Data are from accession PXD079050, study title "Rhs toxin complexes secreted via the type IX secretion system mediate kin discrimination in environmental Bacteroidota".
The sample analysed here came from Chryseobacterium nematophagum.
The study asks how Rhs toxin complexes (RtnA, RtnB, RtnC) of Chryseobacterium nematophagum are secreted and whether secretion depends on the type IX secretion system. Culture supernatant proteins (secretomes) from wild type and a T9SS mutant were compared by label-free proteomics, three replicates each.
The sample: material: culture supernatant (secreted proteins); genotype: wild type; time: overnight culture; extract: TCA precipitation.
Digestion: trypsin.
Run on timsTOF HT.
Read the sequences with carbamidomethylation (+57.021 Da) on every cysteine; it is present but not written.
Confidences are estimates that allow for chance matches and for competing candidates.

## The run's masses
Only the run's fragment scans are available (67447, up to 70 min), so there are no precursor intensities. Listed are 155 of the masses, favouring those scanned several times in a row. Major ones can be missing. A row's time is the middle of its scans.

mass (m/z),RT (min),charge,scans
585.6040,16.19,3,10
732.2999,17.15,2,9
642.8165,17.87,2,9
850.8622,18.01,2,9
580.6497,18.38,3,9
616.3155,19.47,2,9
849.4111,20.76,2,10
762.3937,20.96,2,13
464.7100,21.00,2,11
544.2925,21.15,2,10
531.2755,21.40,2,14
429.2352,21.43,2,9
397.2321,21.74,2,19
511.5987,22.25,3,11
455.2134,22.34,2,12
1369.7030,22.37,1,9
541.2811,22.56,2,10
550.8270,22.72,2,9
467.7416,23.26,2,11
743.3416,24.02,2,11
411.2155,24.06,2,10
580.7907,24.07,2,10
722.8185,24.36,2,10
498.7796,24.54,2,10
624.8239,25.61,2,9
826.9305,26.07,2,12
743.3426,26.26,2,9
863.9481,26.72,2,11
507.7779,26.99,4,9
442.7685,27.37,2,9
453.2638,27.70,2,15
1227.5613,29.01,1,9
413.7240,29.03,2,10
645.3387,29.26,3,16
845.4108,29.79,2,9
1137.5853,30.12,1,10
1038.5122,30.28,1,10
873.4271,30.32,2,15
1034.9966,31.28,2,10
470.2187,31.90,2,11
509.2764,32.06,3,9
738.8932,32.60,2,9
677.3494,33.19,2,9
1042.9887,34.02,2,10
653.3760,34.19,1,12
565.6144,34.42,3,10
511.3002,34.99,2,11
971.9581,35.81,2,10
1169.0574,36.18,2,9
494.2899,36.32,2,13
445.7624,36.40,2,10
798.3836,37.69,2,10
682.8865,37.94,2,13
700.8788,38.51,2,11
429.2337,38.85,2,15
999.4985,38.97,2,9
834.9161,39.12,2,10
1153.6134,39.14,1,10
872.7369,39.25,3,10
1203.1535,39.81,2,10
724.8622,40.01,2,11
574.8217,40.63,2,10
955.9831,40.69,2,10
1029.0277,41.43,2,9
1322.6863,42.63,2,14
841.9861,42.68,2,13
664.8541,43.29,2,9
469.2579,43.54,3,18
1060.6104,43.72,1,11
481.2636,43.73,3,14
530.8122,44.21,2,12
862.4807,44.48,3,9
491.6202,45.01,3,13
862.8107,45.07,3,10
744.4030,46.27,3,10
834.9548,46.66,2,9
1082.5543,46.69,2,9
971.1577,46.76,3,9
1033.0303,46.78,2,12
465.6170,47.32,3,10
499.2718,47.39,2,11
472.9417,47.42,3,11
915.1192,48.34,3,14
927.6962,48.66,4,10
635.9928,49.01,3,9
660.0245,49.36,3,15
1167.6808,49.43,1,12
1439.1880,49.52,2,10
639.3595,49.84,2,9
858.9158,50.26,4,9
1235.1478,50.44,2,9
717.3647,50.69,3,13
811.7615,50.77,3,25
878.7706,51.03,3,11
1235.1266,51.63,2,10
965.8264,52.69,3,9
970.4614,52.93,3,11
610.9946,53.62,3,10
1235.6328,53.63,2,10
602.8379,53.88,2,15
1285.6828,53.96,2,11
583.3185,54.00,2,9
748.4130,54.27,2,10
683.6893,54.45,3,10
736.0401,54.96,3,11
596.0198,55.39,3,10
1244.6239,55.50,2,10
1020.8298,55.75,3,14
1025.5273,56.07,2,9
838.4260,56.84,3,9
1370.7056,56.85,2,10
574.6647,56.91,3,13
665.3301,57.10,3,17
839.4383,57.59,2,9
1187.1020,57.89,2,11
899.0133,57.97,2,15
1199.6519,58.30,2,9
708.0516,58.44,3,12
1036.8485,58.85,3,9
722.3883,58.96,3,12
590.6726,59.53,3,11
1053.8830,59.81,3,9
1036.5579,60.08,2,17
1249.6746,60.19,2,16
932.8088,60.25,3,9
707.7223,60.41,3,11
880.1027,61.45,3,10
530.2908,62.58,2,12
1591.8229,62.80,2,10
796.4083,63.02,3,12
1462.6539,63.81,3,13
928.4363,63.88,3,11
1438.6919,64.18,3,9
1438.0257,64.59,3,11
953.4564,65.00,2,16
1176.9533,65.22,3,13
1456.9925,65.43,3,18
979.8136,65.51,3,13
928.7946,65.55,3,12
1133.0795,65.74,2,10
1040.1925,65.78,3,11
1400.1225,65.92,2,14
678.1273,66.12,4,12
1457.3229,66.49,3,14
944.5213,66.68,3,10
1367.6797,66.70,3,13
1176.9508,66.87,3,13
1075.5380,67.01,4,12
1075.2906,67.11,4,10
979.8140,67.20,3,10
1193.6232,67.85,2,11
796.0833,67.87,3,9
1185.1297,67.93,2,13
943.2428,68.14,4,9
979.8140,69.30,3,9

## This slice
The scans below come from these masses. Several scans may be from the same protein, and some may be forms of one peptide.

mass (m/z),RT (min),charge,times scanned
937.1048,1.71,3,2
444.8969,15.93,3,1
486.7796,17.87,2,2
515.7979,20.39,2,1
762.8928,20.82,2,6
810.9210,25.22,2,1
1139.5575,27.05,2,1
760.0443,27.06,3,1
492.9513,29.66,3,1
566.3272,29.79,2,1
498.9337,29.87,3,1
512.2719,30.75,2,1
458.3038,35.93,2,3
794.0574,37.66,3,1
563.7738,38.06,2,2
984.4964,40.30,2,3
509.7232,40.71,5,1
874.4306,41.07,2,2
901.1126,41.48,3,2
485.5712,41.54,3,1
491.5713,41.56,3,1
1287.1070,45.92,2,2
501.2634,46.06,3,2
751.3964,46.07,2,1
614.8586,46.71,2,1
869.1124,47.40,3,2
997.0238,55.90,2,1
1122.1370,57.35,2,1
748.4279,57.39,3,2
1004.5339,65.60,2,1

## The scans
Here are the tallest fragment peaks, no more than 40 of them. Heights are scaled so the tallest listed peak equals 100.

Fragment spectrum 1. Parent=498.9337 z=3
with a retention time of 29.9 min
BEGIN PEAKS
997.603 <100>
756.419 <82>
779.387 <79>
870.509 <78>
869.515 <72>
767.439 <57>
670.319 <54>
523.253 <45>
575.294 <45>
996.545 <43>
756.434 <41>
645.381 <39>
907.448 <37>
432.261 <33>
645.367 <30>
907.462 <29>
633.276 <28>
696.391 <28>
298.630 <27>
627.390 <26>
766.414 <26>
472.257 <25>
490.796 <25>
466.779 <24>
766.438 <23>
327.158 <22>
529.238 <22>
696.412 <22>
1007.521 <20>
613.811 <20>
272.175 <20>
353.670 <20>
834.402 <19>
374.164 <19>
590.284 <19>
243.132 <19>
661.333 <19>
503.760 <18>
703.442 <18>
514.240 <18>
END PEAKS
Putative peptide: KVFNVGAGFYHQK
Confidence: 90%
Source protein: Porin (D1632_09440, A0A3M7LCQ2)
Matched peaks: b4-NH3 (472.257) | y9²⁺ (503.760) | y4 (575.294) | b6 (645.367) | y6 (779.387) | y8 (907.448)

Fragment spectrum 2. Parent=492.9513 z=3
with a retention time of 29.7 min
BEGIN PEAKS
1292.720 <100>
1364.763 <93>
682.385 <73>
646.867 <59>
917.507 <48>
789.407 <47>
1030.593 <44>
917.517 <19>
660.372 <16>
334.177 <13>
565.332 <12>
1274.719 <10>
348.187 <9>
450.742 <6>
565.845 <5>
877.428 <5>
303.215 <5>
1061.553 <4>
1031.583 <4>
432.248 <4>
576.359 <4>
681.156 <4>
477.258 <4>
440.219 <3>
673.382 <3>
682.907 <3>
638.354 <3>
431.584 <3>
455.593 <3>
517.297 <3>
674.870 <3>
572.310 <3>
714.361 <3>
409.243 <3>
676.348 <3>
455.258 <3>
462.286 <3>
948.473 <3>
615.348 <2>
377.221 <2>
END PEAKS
Putative peptide: IAYVLKEEDLKR
Confidence: 99%
Source protein: Pyridoxal phosphate-dependent aminotransferase (D1632_16135, A0A3M7L917)
Matched peaks: y2 (303.215) | int AYV (334.177) | b3 (348.187) | b7²⁺ (409.243) | y7-NH3²⁺ (450.742) | y11³⁺ (455.258) | y11³⁺ iso1 (455.593) | y9²⁺ (565.332) | y10-NH3²⁺ (638.354) | y10²⁺ (646.867) | y5 (660.372) | y11-H2O²⁺ (673.382) | y11²⁺ (682.385) | y6 (789.407) | y7 (917.507) | y8 (1030.593) | b9 (1061.553) | y10-H2O (1274.719) | y10 (1292.720)

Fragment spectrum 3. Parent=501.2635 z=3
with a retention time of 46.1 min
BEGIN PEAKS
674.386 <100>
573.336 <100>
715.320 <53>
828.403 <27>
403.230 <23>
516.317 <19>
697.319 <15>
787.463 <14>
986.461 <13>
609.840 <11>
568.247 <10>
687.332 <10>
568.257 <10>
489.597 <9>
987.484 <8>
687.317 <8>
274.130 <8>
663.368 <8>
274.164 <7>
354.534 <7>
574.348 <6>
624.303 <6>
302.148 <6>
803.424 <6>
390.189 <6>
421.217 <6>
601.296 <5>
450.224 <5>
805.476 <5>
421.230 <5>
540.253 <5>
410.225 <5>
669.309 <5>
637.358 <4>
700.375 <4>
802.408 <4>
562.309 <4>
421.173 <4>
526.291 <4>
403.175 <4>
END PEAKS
Putative peptide: EHPGFFITGIVER
Confidence: 99%
Source protein: Oxidoreductase (D1632_16710, A0A3M7L910)
Matched peaks: int PGF (302.148) | b4-H2O (403.175) | y3 (403.230) | y4 (516.317) | a5 (540.253) | b5 (568.247) | y5 (573.336) | y11-NH3²⁺ (609.840) | y6 (674.386) | b6-H2O (697.319) | b6 (715.320) | y7 (787.463) | b7 (828.403) | b9 (986.461)

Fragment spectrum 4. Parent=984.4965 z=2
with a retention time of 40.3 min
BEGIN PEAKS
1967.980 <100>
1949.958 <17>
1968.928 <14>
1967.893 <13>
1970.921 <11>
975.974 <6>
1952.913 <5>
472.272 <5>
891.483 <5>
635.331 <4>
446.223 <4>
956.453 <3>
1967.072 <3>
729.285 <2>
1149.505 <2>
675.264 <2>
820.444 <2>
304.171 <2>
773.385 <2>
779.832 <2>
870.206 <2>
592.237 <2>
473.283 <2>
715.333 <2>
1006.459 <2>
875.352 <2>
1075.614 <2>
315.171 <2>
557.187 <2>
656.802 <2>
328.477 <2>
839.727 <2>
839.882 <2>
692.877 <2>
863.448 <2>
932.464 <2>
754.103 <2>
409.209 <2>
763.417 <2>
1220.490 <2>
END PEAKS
Putative peptide: none found

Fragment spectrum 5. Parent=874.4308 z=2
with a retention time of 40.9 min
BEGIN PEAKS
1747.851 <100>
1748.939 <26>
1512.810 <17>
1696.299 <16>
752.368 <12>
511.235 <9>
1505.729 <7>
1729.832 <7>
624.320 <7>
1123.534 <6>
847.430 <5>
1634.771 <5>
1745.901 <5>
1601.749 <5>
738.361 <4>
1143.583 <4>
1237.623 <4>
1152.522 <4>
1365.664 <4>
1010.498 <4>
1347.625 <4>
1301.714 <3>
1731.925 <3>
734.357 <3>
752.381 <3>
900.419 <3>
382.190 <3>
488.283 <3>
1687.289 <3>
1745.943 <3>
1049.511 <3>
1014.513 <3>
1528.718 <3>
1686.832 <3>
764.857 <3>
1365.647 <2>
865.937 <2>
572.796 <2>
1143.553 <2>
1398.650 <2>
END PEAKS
Putative peptide: LMHEINYIMDNNIK
Confidence: 99%
Source protein: Nucleotidyltransferase (D1632_04440, A0A3M7LEE5)
Matched peaks: b3 (382.190) | y4 (488.283) | b4 (511.235) | b5 (624.320) | y6 (734.357) | b6 (738.361) | y12²⁺ (752.368) | y7 (847.430) | y8 (1010.498) | b8 (1014.513) | y10 (1237.623) | b13 (1601.749) | y13 (1634.771) | precursor (1747.851)

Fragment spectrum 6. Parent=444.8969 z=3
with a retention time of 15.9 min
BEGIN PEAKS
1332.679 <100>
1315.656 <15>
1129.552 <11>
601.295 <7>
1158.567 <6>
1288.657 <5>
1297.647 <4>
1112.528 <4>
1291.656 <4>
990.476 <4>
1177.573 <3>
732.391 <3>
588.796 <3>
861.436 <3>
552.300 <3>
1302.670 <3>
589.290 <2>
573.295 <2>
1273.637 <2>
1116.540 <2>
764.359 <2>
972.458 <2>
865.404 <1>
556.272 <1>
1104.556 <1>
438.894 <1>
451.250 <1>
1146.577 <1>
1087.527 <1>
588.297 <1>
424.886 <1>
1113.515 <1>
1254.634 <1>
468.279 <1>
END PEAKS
Putative peptide: SVREEYTHRR
Confidence: 99%
Source protein: Pyridoxal phosphate-dependent aminotransferase (D1632_16135, A0A3M7L917)
Matched peaks: precursor-H2O³⁺ (438.894) | y3-NH3 (451.250) | y3 (468.279) | y4-NH3 (552.300) | b5 (601.295) | y5 (732.391) | b6 (764.359) | y6 (861.436) | b7 (865.404) | y7-H2O (972.458) | y7 (990.476) | y8-NH3 (1129.552) | y8 (1146.577) | b9 (1158.567) | precursor (1332.679)

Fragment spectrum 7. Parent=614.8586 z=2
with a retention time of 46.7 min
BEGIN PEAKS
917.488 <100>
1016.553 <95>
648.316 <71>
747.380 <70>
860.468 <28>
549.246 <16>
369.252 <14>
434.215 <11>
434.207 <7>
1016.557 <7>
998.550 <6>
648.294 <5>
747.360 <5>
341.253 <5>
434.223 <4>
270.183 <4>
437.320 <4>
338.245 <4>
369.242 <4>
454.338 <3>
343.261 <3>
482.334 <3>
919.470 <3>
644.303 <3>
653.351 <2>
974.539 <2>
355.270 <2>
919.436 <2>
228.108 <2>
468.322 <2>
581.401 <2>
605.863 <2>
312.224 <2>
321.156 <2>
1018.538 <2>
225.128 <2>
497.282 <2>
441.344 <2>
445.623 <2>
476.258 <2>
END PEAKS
Putative peptide: LVVGLVVDQMR
Confidence: 99%
Source protein: Alkaline phosphatase family protein (D1632_07150, A0A3M7LBP6)
Matched peaks: int VGL (270.183) | b3 (312.224) | a4 (341.253) | b4 (369.252) | y3 (434.215) | a5 (454.338) | b5 (482.334) | y4 (549.246) | b6 (581.401) | y5 (648.316) | y6 (747.380) | y7 (860.468) | y8 (917.488) | y9-H2O (998.550) | y9 (1016.557)

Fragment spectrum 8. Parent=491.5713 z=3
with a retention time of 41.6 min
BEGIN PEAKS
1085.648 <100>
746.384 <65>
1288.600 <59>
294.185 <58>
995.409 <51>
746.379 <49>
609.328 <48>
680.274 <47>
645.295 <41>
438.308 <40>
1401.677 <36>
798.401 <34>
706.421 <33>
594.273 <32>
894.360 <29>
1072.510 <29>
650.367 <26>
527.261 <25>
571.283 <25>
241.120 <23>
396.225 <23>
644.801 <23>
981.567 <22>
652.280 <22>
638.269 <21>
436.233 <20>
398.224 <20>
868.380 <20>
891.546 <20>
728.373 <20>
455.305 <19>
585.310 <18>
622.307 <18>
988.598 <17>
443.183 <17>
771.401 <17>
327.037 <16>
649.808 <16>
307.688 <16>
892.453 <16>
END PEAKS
Putative peptide: ALTDYYHSLDFK
Confidence: 99%
Source protein: Pyridoxal phosphate-dependent aminotransferase (D1632_16135, A0A3M7L917)
Matched peaks: y2 (294.185) | y9²⁺ (594.273) | y5 (609.328) | y10²⁺ (644.801) | y6-H2O (728.373) | y6 (746.384) | y8 (1072.510) | y10 (1288.600) | y11 (1401.677)

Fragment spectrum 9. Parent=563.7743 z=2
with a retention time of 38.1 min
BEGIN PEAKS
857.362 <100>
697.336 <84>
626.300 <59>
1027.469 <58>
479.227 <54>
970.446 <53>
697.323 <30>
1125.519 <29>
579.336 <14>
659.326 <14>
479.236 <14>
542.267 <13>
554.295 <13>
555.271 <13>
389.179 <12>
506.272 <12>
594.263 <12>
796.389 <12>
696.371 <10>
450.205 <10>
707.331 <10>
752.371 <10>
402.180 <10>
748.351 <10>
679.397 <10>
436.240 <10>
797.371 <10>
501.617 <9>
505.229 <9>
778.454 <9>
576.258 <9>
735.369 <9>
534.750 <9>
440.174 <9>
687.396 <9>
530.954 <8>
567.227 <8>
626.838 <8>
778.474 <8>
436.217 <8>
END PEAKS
Putative peptide: VGLCAFGMSGK
Confidence: 99%
Source protein: Oxidoreductase (D1632_16710, A0A3M7L910)
Matched peaks: int GLCA (402.180) | y5 (479.227) | y10-H2O²⁺ (505.229) | y6 (626.300) | y7 (697.336) | y8 (857.362) | y9 (970.446) | y10 (1027.469)

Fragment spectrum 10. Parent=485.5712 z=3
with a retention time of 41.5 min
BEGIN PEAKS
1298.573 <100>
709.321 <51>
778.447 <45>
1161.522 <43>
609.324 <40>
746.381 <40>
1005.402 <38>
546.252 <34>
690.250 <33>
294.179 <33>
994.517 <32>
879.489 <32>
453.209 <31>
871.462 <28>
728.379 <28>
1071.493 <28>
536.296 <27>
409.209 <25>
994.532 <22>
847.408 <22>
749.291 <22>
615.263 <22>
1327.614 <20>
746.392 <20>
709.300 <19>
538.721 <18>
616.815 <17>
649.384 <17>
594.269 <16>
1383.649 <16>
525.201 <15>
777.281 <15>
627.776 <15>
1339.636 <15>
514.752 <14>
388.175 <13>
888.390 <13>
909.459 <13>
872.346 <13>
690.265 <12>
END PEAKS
Against scan 8, the neutral mass is about 18.00 Da lighter. Recurring here: scan 8's y2, y5, y6 and y9²⁺. Shifted by that mass: that scan's y11 to 1383.649.
Putative peptide: ALT(-18.01)DYYHSLDFK
Confidence: 80%
Source protein: Pyridoxal phosphate-dependent aminotransferase (D1632_16135, A0A3M7L917), if the peptide is right
Matched peaks: y2 (294.179) | y3 (409.209) | int HSLD (453.209) | b9-H2O²⁺ (514.752) | int T(-18.01)DYY (525.201) | b5 (546.252) | y9²⁺ (594.269) | y5 (609.324) | b6 (709.321) | y6-H2O (728.379) | y6 (746.381) | y7 (909.459) | b10 (1161.522) | y11 (1383.649)

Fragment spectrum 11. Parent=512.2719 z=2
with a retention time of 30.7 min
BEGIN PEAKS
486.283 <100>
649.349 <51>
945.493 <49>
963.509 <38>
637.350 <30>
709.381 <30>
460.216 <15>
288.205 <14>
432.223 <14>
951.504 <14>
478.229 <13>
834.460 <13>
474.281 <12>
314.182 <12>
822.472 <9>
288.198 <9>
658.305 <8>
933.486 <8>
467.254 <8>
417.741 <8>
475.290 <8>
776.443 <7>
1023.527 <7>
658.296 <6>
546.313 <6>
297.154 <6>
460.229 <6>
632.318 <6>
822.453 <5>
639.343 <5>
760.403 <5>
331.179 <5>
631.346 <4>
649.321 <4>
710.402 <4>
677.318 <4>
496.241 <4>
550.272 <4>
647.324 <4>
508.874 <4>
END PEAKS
Putative peptide: no confident match

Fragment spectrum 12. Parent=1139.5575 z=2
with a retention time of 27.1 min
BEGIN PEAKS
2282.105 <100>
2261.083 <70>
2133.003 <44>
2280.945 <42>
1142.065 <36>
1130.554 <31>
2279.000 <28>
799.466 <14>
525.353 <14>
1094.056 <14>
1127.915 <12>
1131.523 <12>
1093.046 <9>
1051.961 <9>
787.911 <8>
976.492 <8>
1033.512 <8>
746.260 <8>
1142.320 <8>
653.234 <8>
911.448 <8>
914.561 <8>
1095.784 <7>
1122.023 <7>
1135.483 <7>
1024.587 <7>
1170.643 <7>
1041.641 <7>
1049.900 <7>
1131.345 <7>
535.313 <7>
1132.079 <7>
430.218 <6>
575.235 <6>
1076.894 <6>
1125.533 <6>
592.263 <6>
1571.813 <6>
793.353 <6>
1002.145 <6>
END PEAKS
Putative peptide: NVNEYSCQLEEIHHIHKK
Confidence: 90%
Source protein: 4-hydroxy-tetrahydrodipicolinate reductase (dapB, A0A3M7L7R7)
Matched peaks: y4 (525.353) | y6 (799.466) | y14²⁺ (911.448) | y8-NH3 (1024.587) | precursor-H2O²⁺ (1130.554) | y9 (1170.643) | y12 (1571.813)

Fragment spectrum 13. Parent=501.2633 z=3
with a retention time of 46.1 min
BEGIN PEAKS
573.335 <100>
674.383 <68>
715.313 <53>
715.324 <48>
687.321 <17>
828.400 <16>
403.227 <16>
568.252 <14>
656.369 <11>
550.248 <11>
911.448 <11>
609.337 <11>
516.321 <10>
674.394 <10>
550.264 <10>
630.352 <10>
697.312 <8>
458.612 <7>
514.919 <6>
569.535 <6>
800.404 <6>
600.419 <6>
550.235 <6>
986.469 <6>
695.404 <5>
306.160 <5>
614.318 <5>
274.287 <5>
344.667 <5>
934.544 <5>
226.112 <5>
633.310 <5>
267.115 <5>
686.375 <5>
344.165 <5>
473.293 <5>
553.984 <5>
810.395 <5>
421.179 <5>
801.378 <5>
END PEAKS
Same precursor as scan 3 and at about the same time. Recurring here: that scan's b5, b6, b7, b9, y3, y4, y5 and y6.
Putative peptide: EHPGFFITGIVER
Confidence: 99%
Source protein: Oxidoreductase (D1632_16710, A0A3M7L910)
Matched peaks: y3 (403.227) | b4 (421.179) | y4 (516.321) | b5-H2O (550.235) | b5 (568.252) | y5 (573.335) | y11-H2O²⁺ (609.337) | y6-H2O (656.369) | y6 (674.383) | a6 (687.321) | b6-H2O (697.312) | b6 (715.324) | a7 (800.404) | b7-H2O (810.395) | b7 (828.400) | b8-H2O (911.448) | y8 (934.544) | b9 (986.469)

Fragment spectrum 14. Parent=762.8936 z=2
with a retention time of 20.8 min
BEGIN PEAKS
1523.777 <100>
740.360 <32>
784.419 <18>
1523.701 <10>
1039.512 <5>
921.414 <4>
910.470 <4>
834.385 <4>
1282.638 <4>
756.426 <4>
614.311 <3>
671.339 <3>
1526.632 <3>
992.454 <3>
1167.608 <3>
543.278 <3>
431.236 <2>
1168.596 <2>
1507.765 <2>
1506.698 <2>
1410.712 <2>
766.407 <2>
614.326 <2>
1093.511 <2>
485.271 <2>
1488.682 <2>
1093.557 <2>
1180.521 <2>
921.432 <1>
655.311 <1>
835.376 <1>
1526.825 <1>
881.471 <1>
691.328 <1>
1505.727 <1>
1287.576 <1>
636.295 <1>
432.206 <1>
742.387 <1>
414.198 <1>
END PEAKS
Putative peptide: not identified

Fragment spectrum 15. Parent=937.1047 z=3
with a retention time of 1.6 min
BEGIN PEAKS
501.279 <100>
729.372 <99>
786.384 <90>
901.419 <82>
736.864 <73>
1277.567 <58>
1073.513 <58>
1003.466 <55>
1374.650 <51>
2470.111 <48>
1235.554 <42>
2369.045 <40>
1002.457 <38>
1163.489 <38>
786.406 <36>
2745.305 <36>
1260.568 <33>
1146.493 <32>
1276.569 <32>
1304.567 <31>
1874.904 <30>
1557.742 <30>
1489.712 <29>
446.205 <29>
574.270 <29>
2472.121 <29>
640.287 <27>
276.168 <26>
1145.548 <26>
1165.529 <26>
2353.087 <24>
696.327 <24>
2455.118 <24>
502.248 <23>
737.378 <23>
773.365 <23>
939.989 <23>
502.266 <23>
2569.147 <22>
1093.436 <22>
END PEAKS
Putative peptide: unassigned

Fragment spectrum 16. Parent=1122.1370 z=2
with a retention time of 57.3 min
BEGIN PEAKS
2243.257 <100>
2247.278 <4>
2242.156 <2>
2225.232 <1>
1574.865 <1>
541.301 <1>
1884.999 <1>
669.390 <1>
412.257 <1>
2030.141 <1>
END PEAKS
Putative peptide: NVVVEKPFTVTVLEAEELVK
Confidence: 90%
Source protein: Oxidoreductase (D1632_16710, A0A3M7L910)
Matched peaks: b4 (412.257) | b5 (541.301) | b6 (669.390) | y14 (1574.865) | b17 (1884.999) | y18 (2030.141) | precursor (2243.257)

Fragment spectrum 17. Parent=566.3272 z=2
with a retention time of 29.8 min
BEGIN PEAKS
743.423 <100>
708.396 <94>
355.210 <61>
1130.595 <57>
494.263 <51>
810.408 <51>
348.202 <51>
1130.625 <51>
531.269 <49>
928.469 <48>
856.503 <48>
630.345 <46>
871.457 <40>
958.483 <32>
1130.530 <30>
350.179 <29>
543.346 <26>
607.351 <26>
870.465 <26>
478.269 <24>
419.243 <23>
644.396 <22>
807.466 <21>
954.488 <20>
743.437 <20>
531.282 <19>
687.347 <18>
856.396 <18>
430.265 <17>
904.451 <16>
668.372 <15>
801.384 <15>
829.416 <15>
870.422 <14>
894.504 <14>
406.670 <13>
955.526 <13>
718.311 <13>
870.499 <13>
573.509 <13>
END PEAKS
Putative peptide: M(+15.99)KIIVPMAGR
Confidence: 90%
Source protein: Nucleotidyltransferase (D1632_04440, A0A3M7LEE5)
Matched peaks: y5 (531.269) | y6 (630.345) | y7 (743.423) | y8 (856.503)

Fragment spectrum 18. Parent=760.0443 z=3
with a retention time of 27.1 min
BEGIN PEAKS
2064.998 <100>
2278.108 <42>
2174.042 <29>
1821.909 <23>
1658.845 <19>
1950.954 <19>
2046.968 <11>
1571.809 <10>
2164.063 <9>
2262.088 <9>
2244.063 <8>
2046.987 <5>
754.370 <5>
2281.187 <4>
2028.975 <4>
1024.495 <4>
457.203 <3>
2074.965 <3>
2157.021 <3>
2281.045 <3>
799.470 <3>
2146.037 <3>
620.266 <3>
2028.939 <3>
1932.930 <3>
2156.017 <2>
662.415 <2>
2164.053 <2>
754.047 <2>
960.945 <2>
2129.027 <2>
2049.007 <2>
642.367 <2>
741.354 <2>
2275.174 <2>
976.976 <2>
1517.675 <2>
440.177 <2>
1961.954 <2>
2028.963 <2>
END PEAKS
Putative peptide: NVNEYSCQLEEIHHIHKK
Confidence: 99%
Source protein: 4-hydroxy-tetrahydrodipicolinate reductase (dapB, A0A3M7L7R7)
Matched peaks: b4-NH3 (440.177) | b4 (457.203) | b5 (620.266) | y10²⁺ (642.367) | y5 (662.415) | precursor-NH3³⁺ (754.370) | y6 (799.470) | y16-NH3²⁺ (1024.495) | y12 (1571.809) | y13 (1658.845) | y14 (1821.909) | y15-H2O (1932.930) | y15 (1950.954) | y16-H2O (2046.987) | y16 (2064.998) | y17-H2O (2146.037) | y17 (2164.063) | precursor (2278.108)

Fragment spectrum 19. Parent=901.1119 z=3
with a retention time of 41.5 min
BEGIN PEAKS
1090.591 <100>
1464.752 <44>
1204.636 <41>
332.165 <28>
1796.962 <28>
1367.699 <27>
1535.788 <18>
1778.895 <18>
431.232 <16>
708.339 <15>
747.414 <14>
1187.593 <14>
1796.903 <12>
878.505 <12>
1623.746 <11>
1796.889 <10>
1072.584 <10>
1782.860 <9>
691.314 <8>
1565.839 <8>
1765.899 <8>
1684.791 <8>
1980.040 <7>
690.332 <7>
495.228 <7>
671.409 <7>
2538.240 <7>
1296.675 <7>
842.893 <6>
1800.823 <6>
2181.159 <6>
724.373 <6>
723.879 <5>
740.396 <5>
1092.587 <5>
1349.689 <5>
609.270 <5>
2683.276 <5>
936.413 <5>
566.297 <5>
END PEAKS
Putative peptide: YSNNNETIMVAPAGGFYSNPELGKK
Confidence: 90%
Source protein: Pyridoxal phosphate-dependent aminotransferase (D1632_16135, A0A3M7L917)
Matched peaks: y6 (671.409) | y14-H2O²⁺ (723.879) | y14-NH3²⁺ (724.373) | b8 (936.413) | y12 (1296.675) | y13-H2O (1349.689) | y13 (1367.699) | y14 (1464.752) | y15 (1535.788) | y17 (1765.899) | y19 (1980.040) | y24 (2538.240)

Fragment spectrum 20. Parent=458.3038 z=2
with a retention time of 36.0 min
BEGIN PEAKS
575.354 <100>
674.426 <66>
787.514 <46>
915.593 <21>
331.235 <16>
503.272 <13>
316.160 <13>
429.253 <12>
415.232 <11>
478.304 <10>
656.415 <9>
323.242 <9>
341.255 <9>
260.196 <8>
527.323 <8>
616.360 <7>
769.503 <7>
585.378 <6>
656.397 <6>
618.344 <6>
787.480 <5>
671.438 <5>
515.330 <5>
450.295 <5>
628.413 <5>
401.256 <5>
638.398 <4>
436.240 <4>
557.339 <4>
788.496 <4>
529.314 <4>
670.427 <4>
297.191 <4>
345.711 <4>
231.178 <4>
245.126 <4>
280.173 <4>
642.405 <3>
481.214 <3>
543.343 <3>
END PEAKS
Putative peptide: KLVPFALK
Confidence: 99%
Source protein: Pyridoxal phosphate-dependent aminotransferase (D1632_16135, A0A3M7L917)
Matched peaks: y2 (260.196) | b3-H2O (323.242) | y3 (331.235) | b3 (341.255) | int VPFA (415.232) | int PFAL (429.253) | y4 (478.304) | y5 (575.354) | b5 (585.378) | b6-H2O (638.398) | b6 (656.415) | y6 (674.426) | b7 (769.503) | y7 (787.514)

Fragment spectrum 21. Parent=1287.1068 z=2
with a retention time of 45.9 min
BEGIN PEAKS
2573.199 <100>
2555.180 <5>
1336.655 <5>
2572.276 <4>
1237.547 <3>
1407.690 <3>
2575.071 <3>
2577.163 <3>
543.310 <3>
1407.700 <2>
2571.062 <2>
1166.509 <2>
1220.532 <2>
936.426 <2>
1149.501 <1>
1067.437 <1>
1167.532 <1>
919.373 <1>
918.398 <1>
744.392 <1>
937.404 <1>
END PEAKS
Putative peptide: YSNNNETIMVAPAGGFYSNPELGK
Confidence: 60%
Source protein: Pyridoxal phosphate-dependent aminotransferase (D1632_16135, A0A3M7L917), if the peptide is right
Matched peaks: y5 (543.310) | y7 (744.392) | b8-H2O (918.398) | b8-NH3 (919.373) | b9 (1067.437) | b10-NH3 (1149.501) | b10 (1166.509) | b11-NH3 (1220.532) | b11 (1237.547) | y13 (1336.655) | y14 (1407.690) | precursor (2573.199)

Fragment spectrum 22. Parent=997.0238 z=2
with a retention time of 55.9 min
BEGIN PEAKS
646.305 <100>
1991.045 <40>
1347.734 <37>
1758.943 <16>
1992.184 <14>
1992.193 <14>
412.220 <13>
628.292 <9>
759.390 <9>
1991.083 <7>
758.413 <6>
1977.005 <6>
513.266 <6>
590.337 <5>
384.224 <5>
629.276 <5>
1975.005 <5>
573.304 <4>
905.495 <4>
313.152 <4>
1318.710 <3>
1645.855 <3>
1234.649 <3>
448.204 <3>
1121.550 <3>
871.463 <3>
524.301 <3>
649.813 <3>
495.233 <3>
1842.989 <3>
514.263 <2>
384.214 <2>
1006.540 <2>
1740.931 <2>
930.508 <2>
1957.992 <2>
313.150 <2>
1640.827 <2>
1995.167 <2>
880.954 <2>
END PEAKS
Putative peptide: FSLNKPFATDLIPTNVTD
Confidence: 98%
Source protein: Porin (D1632_09440, A0A3M7LCQ2)
Matched peaks: int PTN (313.152) | int PTNV (412.220) | y4 (448.204) | int PTNVT (513.266) | b5-NH3 (573.304) | b5 (590.337) | y6-H2O (628.292) | y6-NH3 (629.276) | y6 (646.305) | y7 (759.390) | b16-NH3²⁺ (871.463) | b8 (905.495) | b17²⁺ (930.508) | b9 (1006.540) | b10 (1121.550) | b11 (1234.649) | b12 (1347.734) | y15 (1645.855) | b16-H2O (1740.931) | b16 (1758.943) | b17-NH3 (1842.989)

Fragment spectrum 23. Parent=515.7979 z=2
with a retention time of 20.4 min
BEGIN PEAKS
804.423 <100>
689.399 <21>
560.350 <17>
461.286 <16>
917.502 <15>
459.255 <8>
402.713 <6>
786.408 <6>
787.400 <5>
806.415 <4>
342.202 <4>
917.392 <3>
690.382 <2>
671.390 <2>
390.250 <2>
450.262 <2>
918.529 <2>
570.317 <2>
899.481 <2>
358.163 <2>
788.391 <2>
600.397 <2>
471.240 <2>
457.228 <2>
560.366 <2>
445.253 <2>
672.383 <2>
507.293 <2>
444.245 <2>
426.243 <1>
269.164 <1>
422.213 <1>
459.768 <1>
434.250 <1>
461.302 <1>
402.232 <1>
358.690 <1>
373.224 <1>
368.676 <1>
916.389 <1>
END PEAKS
Putative peptide: IIDEVASKR
Confidence: 99%
Source protein: 4-hydroxy-tetrahydrodipicolinate reductase (dapB, A0A3M7L7R7)
Matched peaks: b3 (342.202) | int IDE (358.163) | y3-NH3 (373.224) | y3 (390.250) | y7²⁺ (402.713) | int IDEV (457.228) | y8²⁺ (459.255) | y4 (461.286) | b4 (471.240) | precursor-NH3²⁺ (507.293) | y5 (560.350) | b5 (570.317) | y6-H2O (671.390) | y6 (689.399) | y7-H2O (786.408) | y7-NH3 (787.400) | y7 (804.423) | y8-H2O (899.481) | y8 (917.502)

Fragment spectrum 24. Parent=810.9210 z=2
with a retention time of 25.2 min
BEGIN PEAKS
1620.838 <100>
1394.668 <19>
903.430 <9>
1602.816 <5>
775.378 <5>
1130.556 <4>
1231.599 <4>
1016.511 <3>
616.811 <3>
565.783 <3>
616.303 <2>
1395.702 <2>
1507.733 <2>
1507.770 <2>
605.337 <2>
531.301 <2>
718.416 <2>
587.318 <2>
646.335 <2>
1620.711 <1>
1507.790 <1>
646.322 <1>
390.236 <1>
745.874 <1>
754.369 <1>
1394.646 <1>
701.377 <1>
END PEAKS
Putative peptide: IIYTNIQEDKNNR
Confidence: 99%
Source protein: Bifunctional chorismate mutase/prephenate dehydratase (D1632_01555, A0A3M7LF21)
Matched peaks: b3 (390.236) | y4 (531.301) | y9²⁺ (565.783) | b5-H2O (587.318) | b5 (605.337) | y10²⁺ (616.303) | y5 (646.322) | b6-NH3 (701.377) | b6 (718.416) | y12-NH3²⁺ (745.874) | y12²⁺ (754.369) | y6 (775.378) | y7 (903.430) | y8 (1016.511) | y9 (1130.556) | y10 (1231.599) | y11 (1394.668) | y12 (1507.733) | precursor (1620.838)

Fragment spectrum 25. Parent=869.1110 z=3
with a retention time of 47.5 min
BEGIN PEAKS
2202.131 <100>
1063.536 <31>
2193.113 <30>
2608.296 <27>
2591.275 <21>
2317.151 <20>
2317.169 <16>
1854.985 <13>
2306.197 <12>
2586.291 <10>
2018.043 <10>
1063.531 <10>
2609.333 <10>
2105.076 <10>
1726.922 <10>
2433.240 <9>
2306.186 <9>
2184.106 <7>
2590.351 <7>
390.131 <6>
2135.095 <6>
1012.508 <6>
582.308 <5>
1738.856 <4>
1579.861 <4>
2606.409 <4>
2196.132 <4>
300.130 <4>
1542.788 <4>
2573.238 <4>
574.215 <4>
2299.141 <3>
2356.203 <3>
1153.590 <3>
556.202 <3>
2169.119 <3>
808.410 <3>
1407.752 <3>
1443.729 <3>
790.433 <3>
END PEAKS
Putative peptide: GNQLGIFAIREDEVPGTHSVFYR
Confidence: 60%
Source protein: 4-hydroxy-tetrahydrodipicolinate reductase (dapB, A0A3M7L7R7), if the peptide is right
Matched peaks: b3 (300.130) | y6 (808.410) | y9 (1063.531) | y20²⁺ (1153.590) | b13 (1443.729) | b14 (1542.788) | y19 (2193.113) | y20 (2306.197)

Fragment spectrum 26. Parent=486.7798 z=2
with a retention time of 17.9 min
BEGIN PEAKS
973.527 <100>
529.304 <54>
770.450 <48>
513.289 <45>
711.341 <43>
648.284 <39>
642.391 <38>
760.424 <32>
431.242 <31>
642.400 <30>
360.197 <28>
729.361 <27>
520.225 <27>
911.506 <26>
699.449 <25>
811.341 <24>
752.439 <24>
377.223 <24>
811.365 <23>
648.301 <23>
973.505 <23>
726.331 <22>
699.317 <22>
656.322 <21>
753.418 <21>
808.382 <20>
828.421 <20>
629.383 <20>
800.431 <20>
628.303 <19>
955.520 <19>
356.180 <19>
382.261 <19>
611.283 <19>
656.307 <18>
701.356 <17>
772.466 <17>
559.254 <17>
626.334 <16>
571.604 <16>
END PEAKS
Putative peptide: TTQLERPK
Confidence: 90%
Source protein: Alkaline phosphatase family protein (D1632_07150, A0A3M7LBP6)
Matched peaks: y6-NH3²⁺ (377.223) | y4 (529.304) | y5 (642.391) | y6-H2O (752.439) | y6-NH3 (753.418) | y6 (770.450)

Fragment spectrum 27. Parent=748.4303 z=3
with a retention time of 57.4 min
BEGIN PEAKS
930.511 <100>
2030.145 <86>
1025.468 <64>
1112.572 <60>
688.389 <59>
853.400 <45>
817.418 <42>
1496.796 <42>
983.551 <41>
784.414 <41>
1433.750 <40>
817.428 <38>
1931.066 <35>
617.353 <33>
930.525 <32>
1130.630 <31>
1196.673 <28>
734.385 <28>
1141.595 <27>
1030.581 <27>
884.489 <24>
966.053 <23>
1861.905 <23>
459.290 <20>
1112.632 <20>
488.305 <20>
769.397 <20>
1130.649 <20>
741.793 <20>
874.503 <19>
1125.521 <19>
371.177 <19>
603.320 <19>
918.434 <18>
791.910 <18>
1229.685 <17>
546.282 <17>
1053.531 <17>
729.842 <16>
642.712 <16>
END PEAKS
Putative peptide: NVVVEKPFTVTVLEAEELVK
Confidence: 90%
Source protein: Oxidoreductase (D1632_16710, A0A3M7L910)
Matched peaks: y4 (488.305) | y5 (617.353) | y6 (688.389) | y7 (817.428) | y8 (930.511) | y17²⁺ (966.053) | y10-H2O (1112.632) | y10 (1130.630) | b11-H2O (1196.673) | y11 (1229.685) | y17 (1931.066) | y18 (2030.145)

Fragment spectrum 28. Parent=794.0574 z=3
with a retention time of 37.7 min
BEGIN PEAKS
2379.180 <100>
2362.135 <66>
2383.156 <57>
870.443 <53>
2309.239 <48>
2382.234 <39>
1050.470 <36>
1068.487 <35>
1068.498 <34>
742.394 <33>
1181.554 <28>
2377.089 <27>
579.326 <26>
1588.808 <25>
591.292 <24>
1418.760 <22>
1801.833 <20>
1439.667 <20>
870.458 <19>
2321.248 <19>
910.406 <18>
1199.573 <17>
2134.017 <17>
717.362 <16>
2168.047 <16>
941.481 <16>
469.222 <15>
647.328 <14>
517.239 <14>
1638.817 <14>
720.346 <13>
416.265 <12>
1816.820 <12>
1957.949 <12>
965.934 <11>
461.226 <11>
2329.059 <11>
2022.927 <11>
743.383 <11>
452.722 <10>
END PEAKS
Putative peptide: INHGNLSNSMIGNSAQYYGIAR
Confidence: 90%
Source protein: Nucleotidyltransferase (D1632_04440, A0A3M7LEE5)
Matched peaks: y4 (416.265) | b9²⁺ (469.222) | y5 (579.326) | b11²⁺ (591.292) | b14²⁺ (720.346) | y6 (742.394) | y7 (870.443) | y8 (941.481) | b10-H2O (1050.470) | b10 (1068.487) | y20-NH3²⁺ (1068.498) | b11 (1181.554) | y11 (1199.573) | b14 (1439.667) | b17 (1801.833)

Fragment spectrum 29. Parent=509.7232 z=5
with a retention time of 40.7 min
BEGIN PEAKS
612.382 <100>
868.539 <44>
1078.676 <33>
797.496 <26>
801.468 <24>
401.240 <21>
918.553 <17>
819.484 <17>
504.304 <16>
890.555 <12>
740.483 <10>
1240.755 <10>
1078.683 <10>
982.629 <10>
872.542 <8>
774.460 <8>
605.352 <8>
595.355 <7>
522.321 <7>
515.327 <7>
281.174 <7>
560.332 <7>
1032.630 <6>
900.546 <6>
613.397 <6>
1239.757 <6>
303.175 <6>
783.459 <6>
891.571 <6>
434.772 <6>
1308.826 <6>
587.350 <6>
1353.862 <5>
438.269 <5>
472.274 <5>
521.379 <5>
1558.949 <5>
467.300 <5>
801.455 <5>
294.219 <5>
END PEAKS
Putative peptide: LRPHTLTVPKPLIPIAGKPIVQR
Confidence: 99%
Source protein: Nucleotidyltransferase (D1632_04440, A0A3M7LEE5)
Matched peaks: y2 (303.175) | b7-H2O²⁺ (401.240) | y8²⁺ (434.772) | int PIVQ (438.269) | int PIAGK (467.300) | b4 (504.304) | y4 (515.327) | b5-H2O (587.350) | y5-NH3 (595.355) | b5 (605.352) | y5 (612.382) | y6 (740.483) | y7 (797.496) | b7-H2O (801.468) | b7 (819.484) | y8 (868.539) | a8 (890.555) | b8-H2O (900.546) | b8 (918.553) | y10 (1078.676) | b11 (1240.755)

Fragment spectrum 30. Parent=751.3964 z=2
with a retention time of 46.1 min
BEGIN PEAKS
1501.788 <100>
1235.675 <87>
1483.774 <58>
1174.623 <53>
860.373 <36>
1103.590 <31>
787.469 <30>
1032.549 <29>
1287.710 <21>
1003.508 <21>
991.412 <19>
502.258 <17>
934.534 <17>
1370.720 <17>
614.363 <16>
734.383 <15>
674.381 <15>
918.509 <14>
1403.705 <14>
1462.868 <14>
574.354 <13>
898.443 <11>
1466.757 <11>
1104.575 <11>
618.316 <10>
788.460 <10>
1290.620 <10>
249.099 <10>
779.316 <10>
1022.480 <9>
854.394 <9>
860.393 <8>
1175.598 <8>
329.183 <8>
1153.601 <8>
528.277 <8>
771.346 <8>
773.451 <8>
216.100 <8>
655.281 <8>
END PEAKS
Putative peptide: EHPGFFITGIVER
Confidence: 90%
Source protein: Oxidoreductase (D1632_16710, A0A3M7L910)
Matched peaks: b2-H2O (249.099) | y6-NH3²⁺ (329.183) | y6 (674.381) | y7 (787.469) | y8 (934.534) | y11 (1235.675) | precursor (1501.788)
Probable second peptide in the scan: SQIAANMNVNVTLK [z=2] - b2 (216.100) | y5 (574.354) | y8 (918.509) | y9 (1032.549) | y10 (1103.590) | y11 (1174.623) | y12 (1287.710)

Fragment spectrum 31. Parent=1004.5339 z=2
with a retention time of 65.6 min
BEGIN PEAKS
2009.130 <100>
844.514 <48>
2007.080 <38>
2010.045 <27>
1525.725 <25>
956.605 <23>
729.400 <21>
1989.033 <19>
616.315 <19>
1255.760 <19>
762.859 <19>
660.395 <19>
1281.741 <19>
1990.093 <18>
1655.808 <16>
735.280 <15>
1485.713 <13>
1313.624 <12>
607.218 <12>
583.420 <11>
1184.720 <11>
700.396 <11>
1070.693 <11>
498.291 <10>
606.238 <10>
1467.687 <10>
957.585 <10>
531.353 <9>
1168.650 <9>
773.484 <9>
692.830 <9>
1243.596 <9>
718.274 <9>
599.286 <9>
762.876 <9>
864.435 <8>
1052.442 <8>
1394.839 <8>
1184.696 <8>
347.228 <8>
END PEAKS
Putative peptide: unidentified

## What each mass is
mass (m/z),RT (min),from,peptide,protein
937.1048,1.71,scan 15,unlabelled,-
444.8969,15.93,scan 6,SVREEYTHRR,Pyridoxal phosphate-dependent aminotransferase (A0A3M7L917)
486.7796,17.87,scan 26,TTQLERPK,Alkaline phosphatase family protein (A0A3M7LBP6)
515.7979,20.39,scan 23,IIDEVASKR,dapB
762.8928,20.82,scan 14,unlabelled,-
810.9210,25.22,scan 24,IIYTNIQEDKNNR,Bifunctional chorismate mutase/prephenate dehydratase (A0A3M7LF21)
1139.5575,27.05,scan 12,NVNEYSCQLEEIHHIHKK,dapB
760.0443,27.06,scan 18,NVNEYSCQLEEIHHIHKK,dapB
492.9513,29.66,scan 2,IAYVLKEEDLKR,Pyridoxal phosphate-dependent aminotransferase (A0A3M7L917)
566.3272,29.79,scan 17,M(+15.99)KIIVPMAGR,Nucleotidyltransferase (A0A3M7LEE5)
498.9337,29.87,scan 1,KVFNVGAGFYHQK,Porin (A0A3M7LCQ2)
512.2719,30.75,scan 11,unlabelled,-
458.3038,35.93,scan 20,KLVPFALK,Pyridoxal phosphate-dependent aminotransferase (A0A3M7L917)
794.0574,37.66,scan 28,INHGNLSNSMIGNSAQYYGIAR,Nucleotidyltransferase (A0A3M7LEE5)
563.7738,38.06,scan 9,VGLCAFGMSGK,Oxidoreductase (A0A3M7L910)
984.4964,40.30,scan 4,unlabelled,-
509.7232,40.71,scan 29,LRPHTLTVPKPLIPIAGKPIVQR,Nucleotidyltransferase (A0A3M7LEE5)
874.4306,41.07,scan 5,LMHEINYIMDNNIK,Nucleotidyltransferase (A0A3M7LEE5)
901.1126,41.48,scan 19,YSNNNETIMVAPAGGFYSNPELGKK,Pyridoxal phosphate-dependent aminotransferase (A0A3M7L917)
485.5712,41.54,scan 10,ALT(-18.01)DYYHSLDFK (uncertain),"Pyridoxal phosphate-dependent aminotransferase (A0A3M7L917), if the peptide is right"
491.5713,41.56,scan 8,ALTDYYHSLDFK,Pyridoxal phosphate-dependent aminotransferase (A0A3M7L917)
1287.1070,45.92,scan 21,YSNNNETIMVAPAGGFYSNPELGK (uncertain),"Pyridoxal phosphate-dependent aminotransferase (A0A3M7L917), if the peptide is right"
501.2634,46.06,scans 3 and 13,EHPGFFITGIVER,Oxidoreductase (A0A3M7L910)
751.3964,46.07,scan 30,EHPGFFITGIVER,Oxidoreductase (A0A3M7L910)
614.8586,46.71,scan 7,LVVGLVVDQMR,Alkaline phosphatase family protein (A0A3M7LBP6)
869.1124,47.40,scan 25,GNQLGIFAIREDEVPGTHSVFYR (uncertain),"dapB, if the peptide is right"
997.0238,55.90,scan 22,FSLNKPFATDLIPTNVTD,Porin (A0A3M7LCQ2)
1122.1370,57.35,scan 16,NVVVEKPFTVTVLEAEELVK,Oxidoreductase (A0A3M7L910)
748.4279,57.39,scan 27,NVVVEKPFTVTVLEAEELVK,Oxidoreductase (A0A3M7L910)
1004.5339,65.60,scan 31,unlabelled,-

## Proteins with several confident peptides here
- Scans 1 and 22: 2 peptides of Porin (D1632_09440, A0A3M7LCQ2). These scans cover residues 208-225 and 270-282 of its 459 residues.
- Scans 2, 6, 8, 19 and 20: 5 peptides of Pyridoxal phosphate-dependent aminotransferase (D1632_16135, A0A3M7L917). These scans cover residues 18-25, 75-86, 291-300, 344-368 and 372-383 of its 401 residues. Scans 10 and 21 may belong here too.
- Scans 3, 9, 13, 16, 27 and 30: 3 peptides of Oxidoreductase (D1632_16710, A0A3M7L910). These scans cover residues 6-16, 25-37 and 89-108 of its 352 residues.
- Scans 5, 17, 28 and 29: 4 peptides of Nucleotidyltransferase (D1632_04440, A0A3M7LEE5). These scans cover residues 1-10, 14-36, 177-190 and 302-323 of its 338 residues.
- Scans 7 and 26: 2 peptides of Alkaline phosphatase family protein (D1632_07150, A0A3M7LBP6). These scans cover residues 25-43 of its 548 residues.
- Scans 12, 18 and 23: 2 peptides of 4-hydroxy-tetrahydrodipicolinate reductase (dapB, A0A3M7L7R7). These scans cover residues 14-22 and 119-136 of its 233 residues. Scan 25 may belong here too.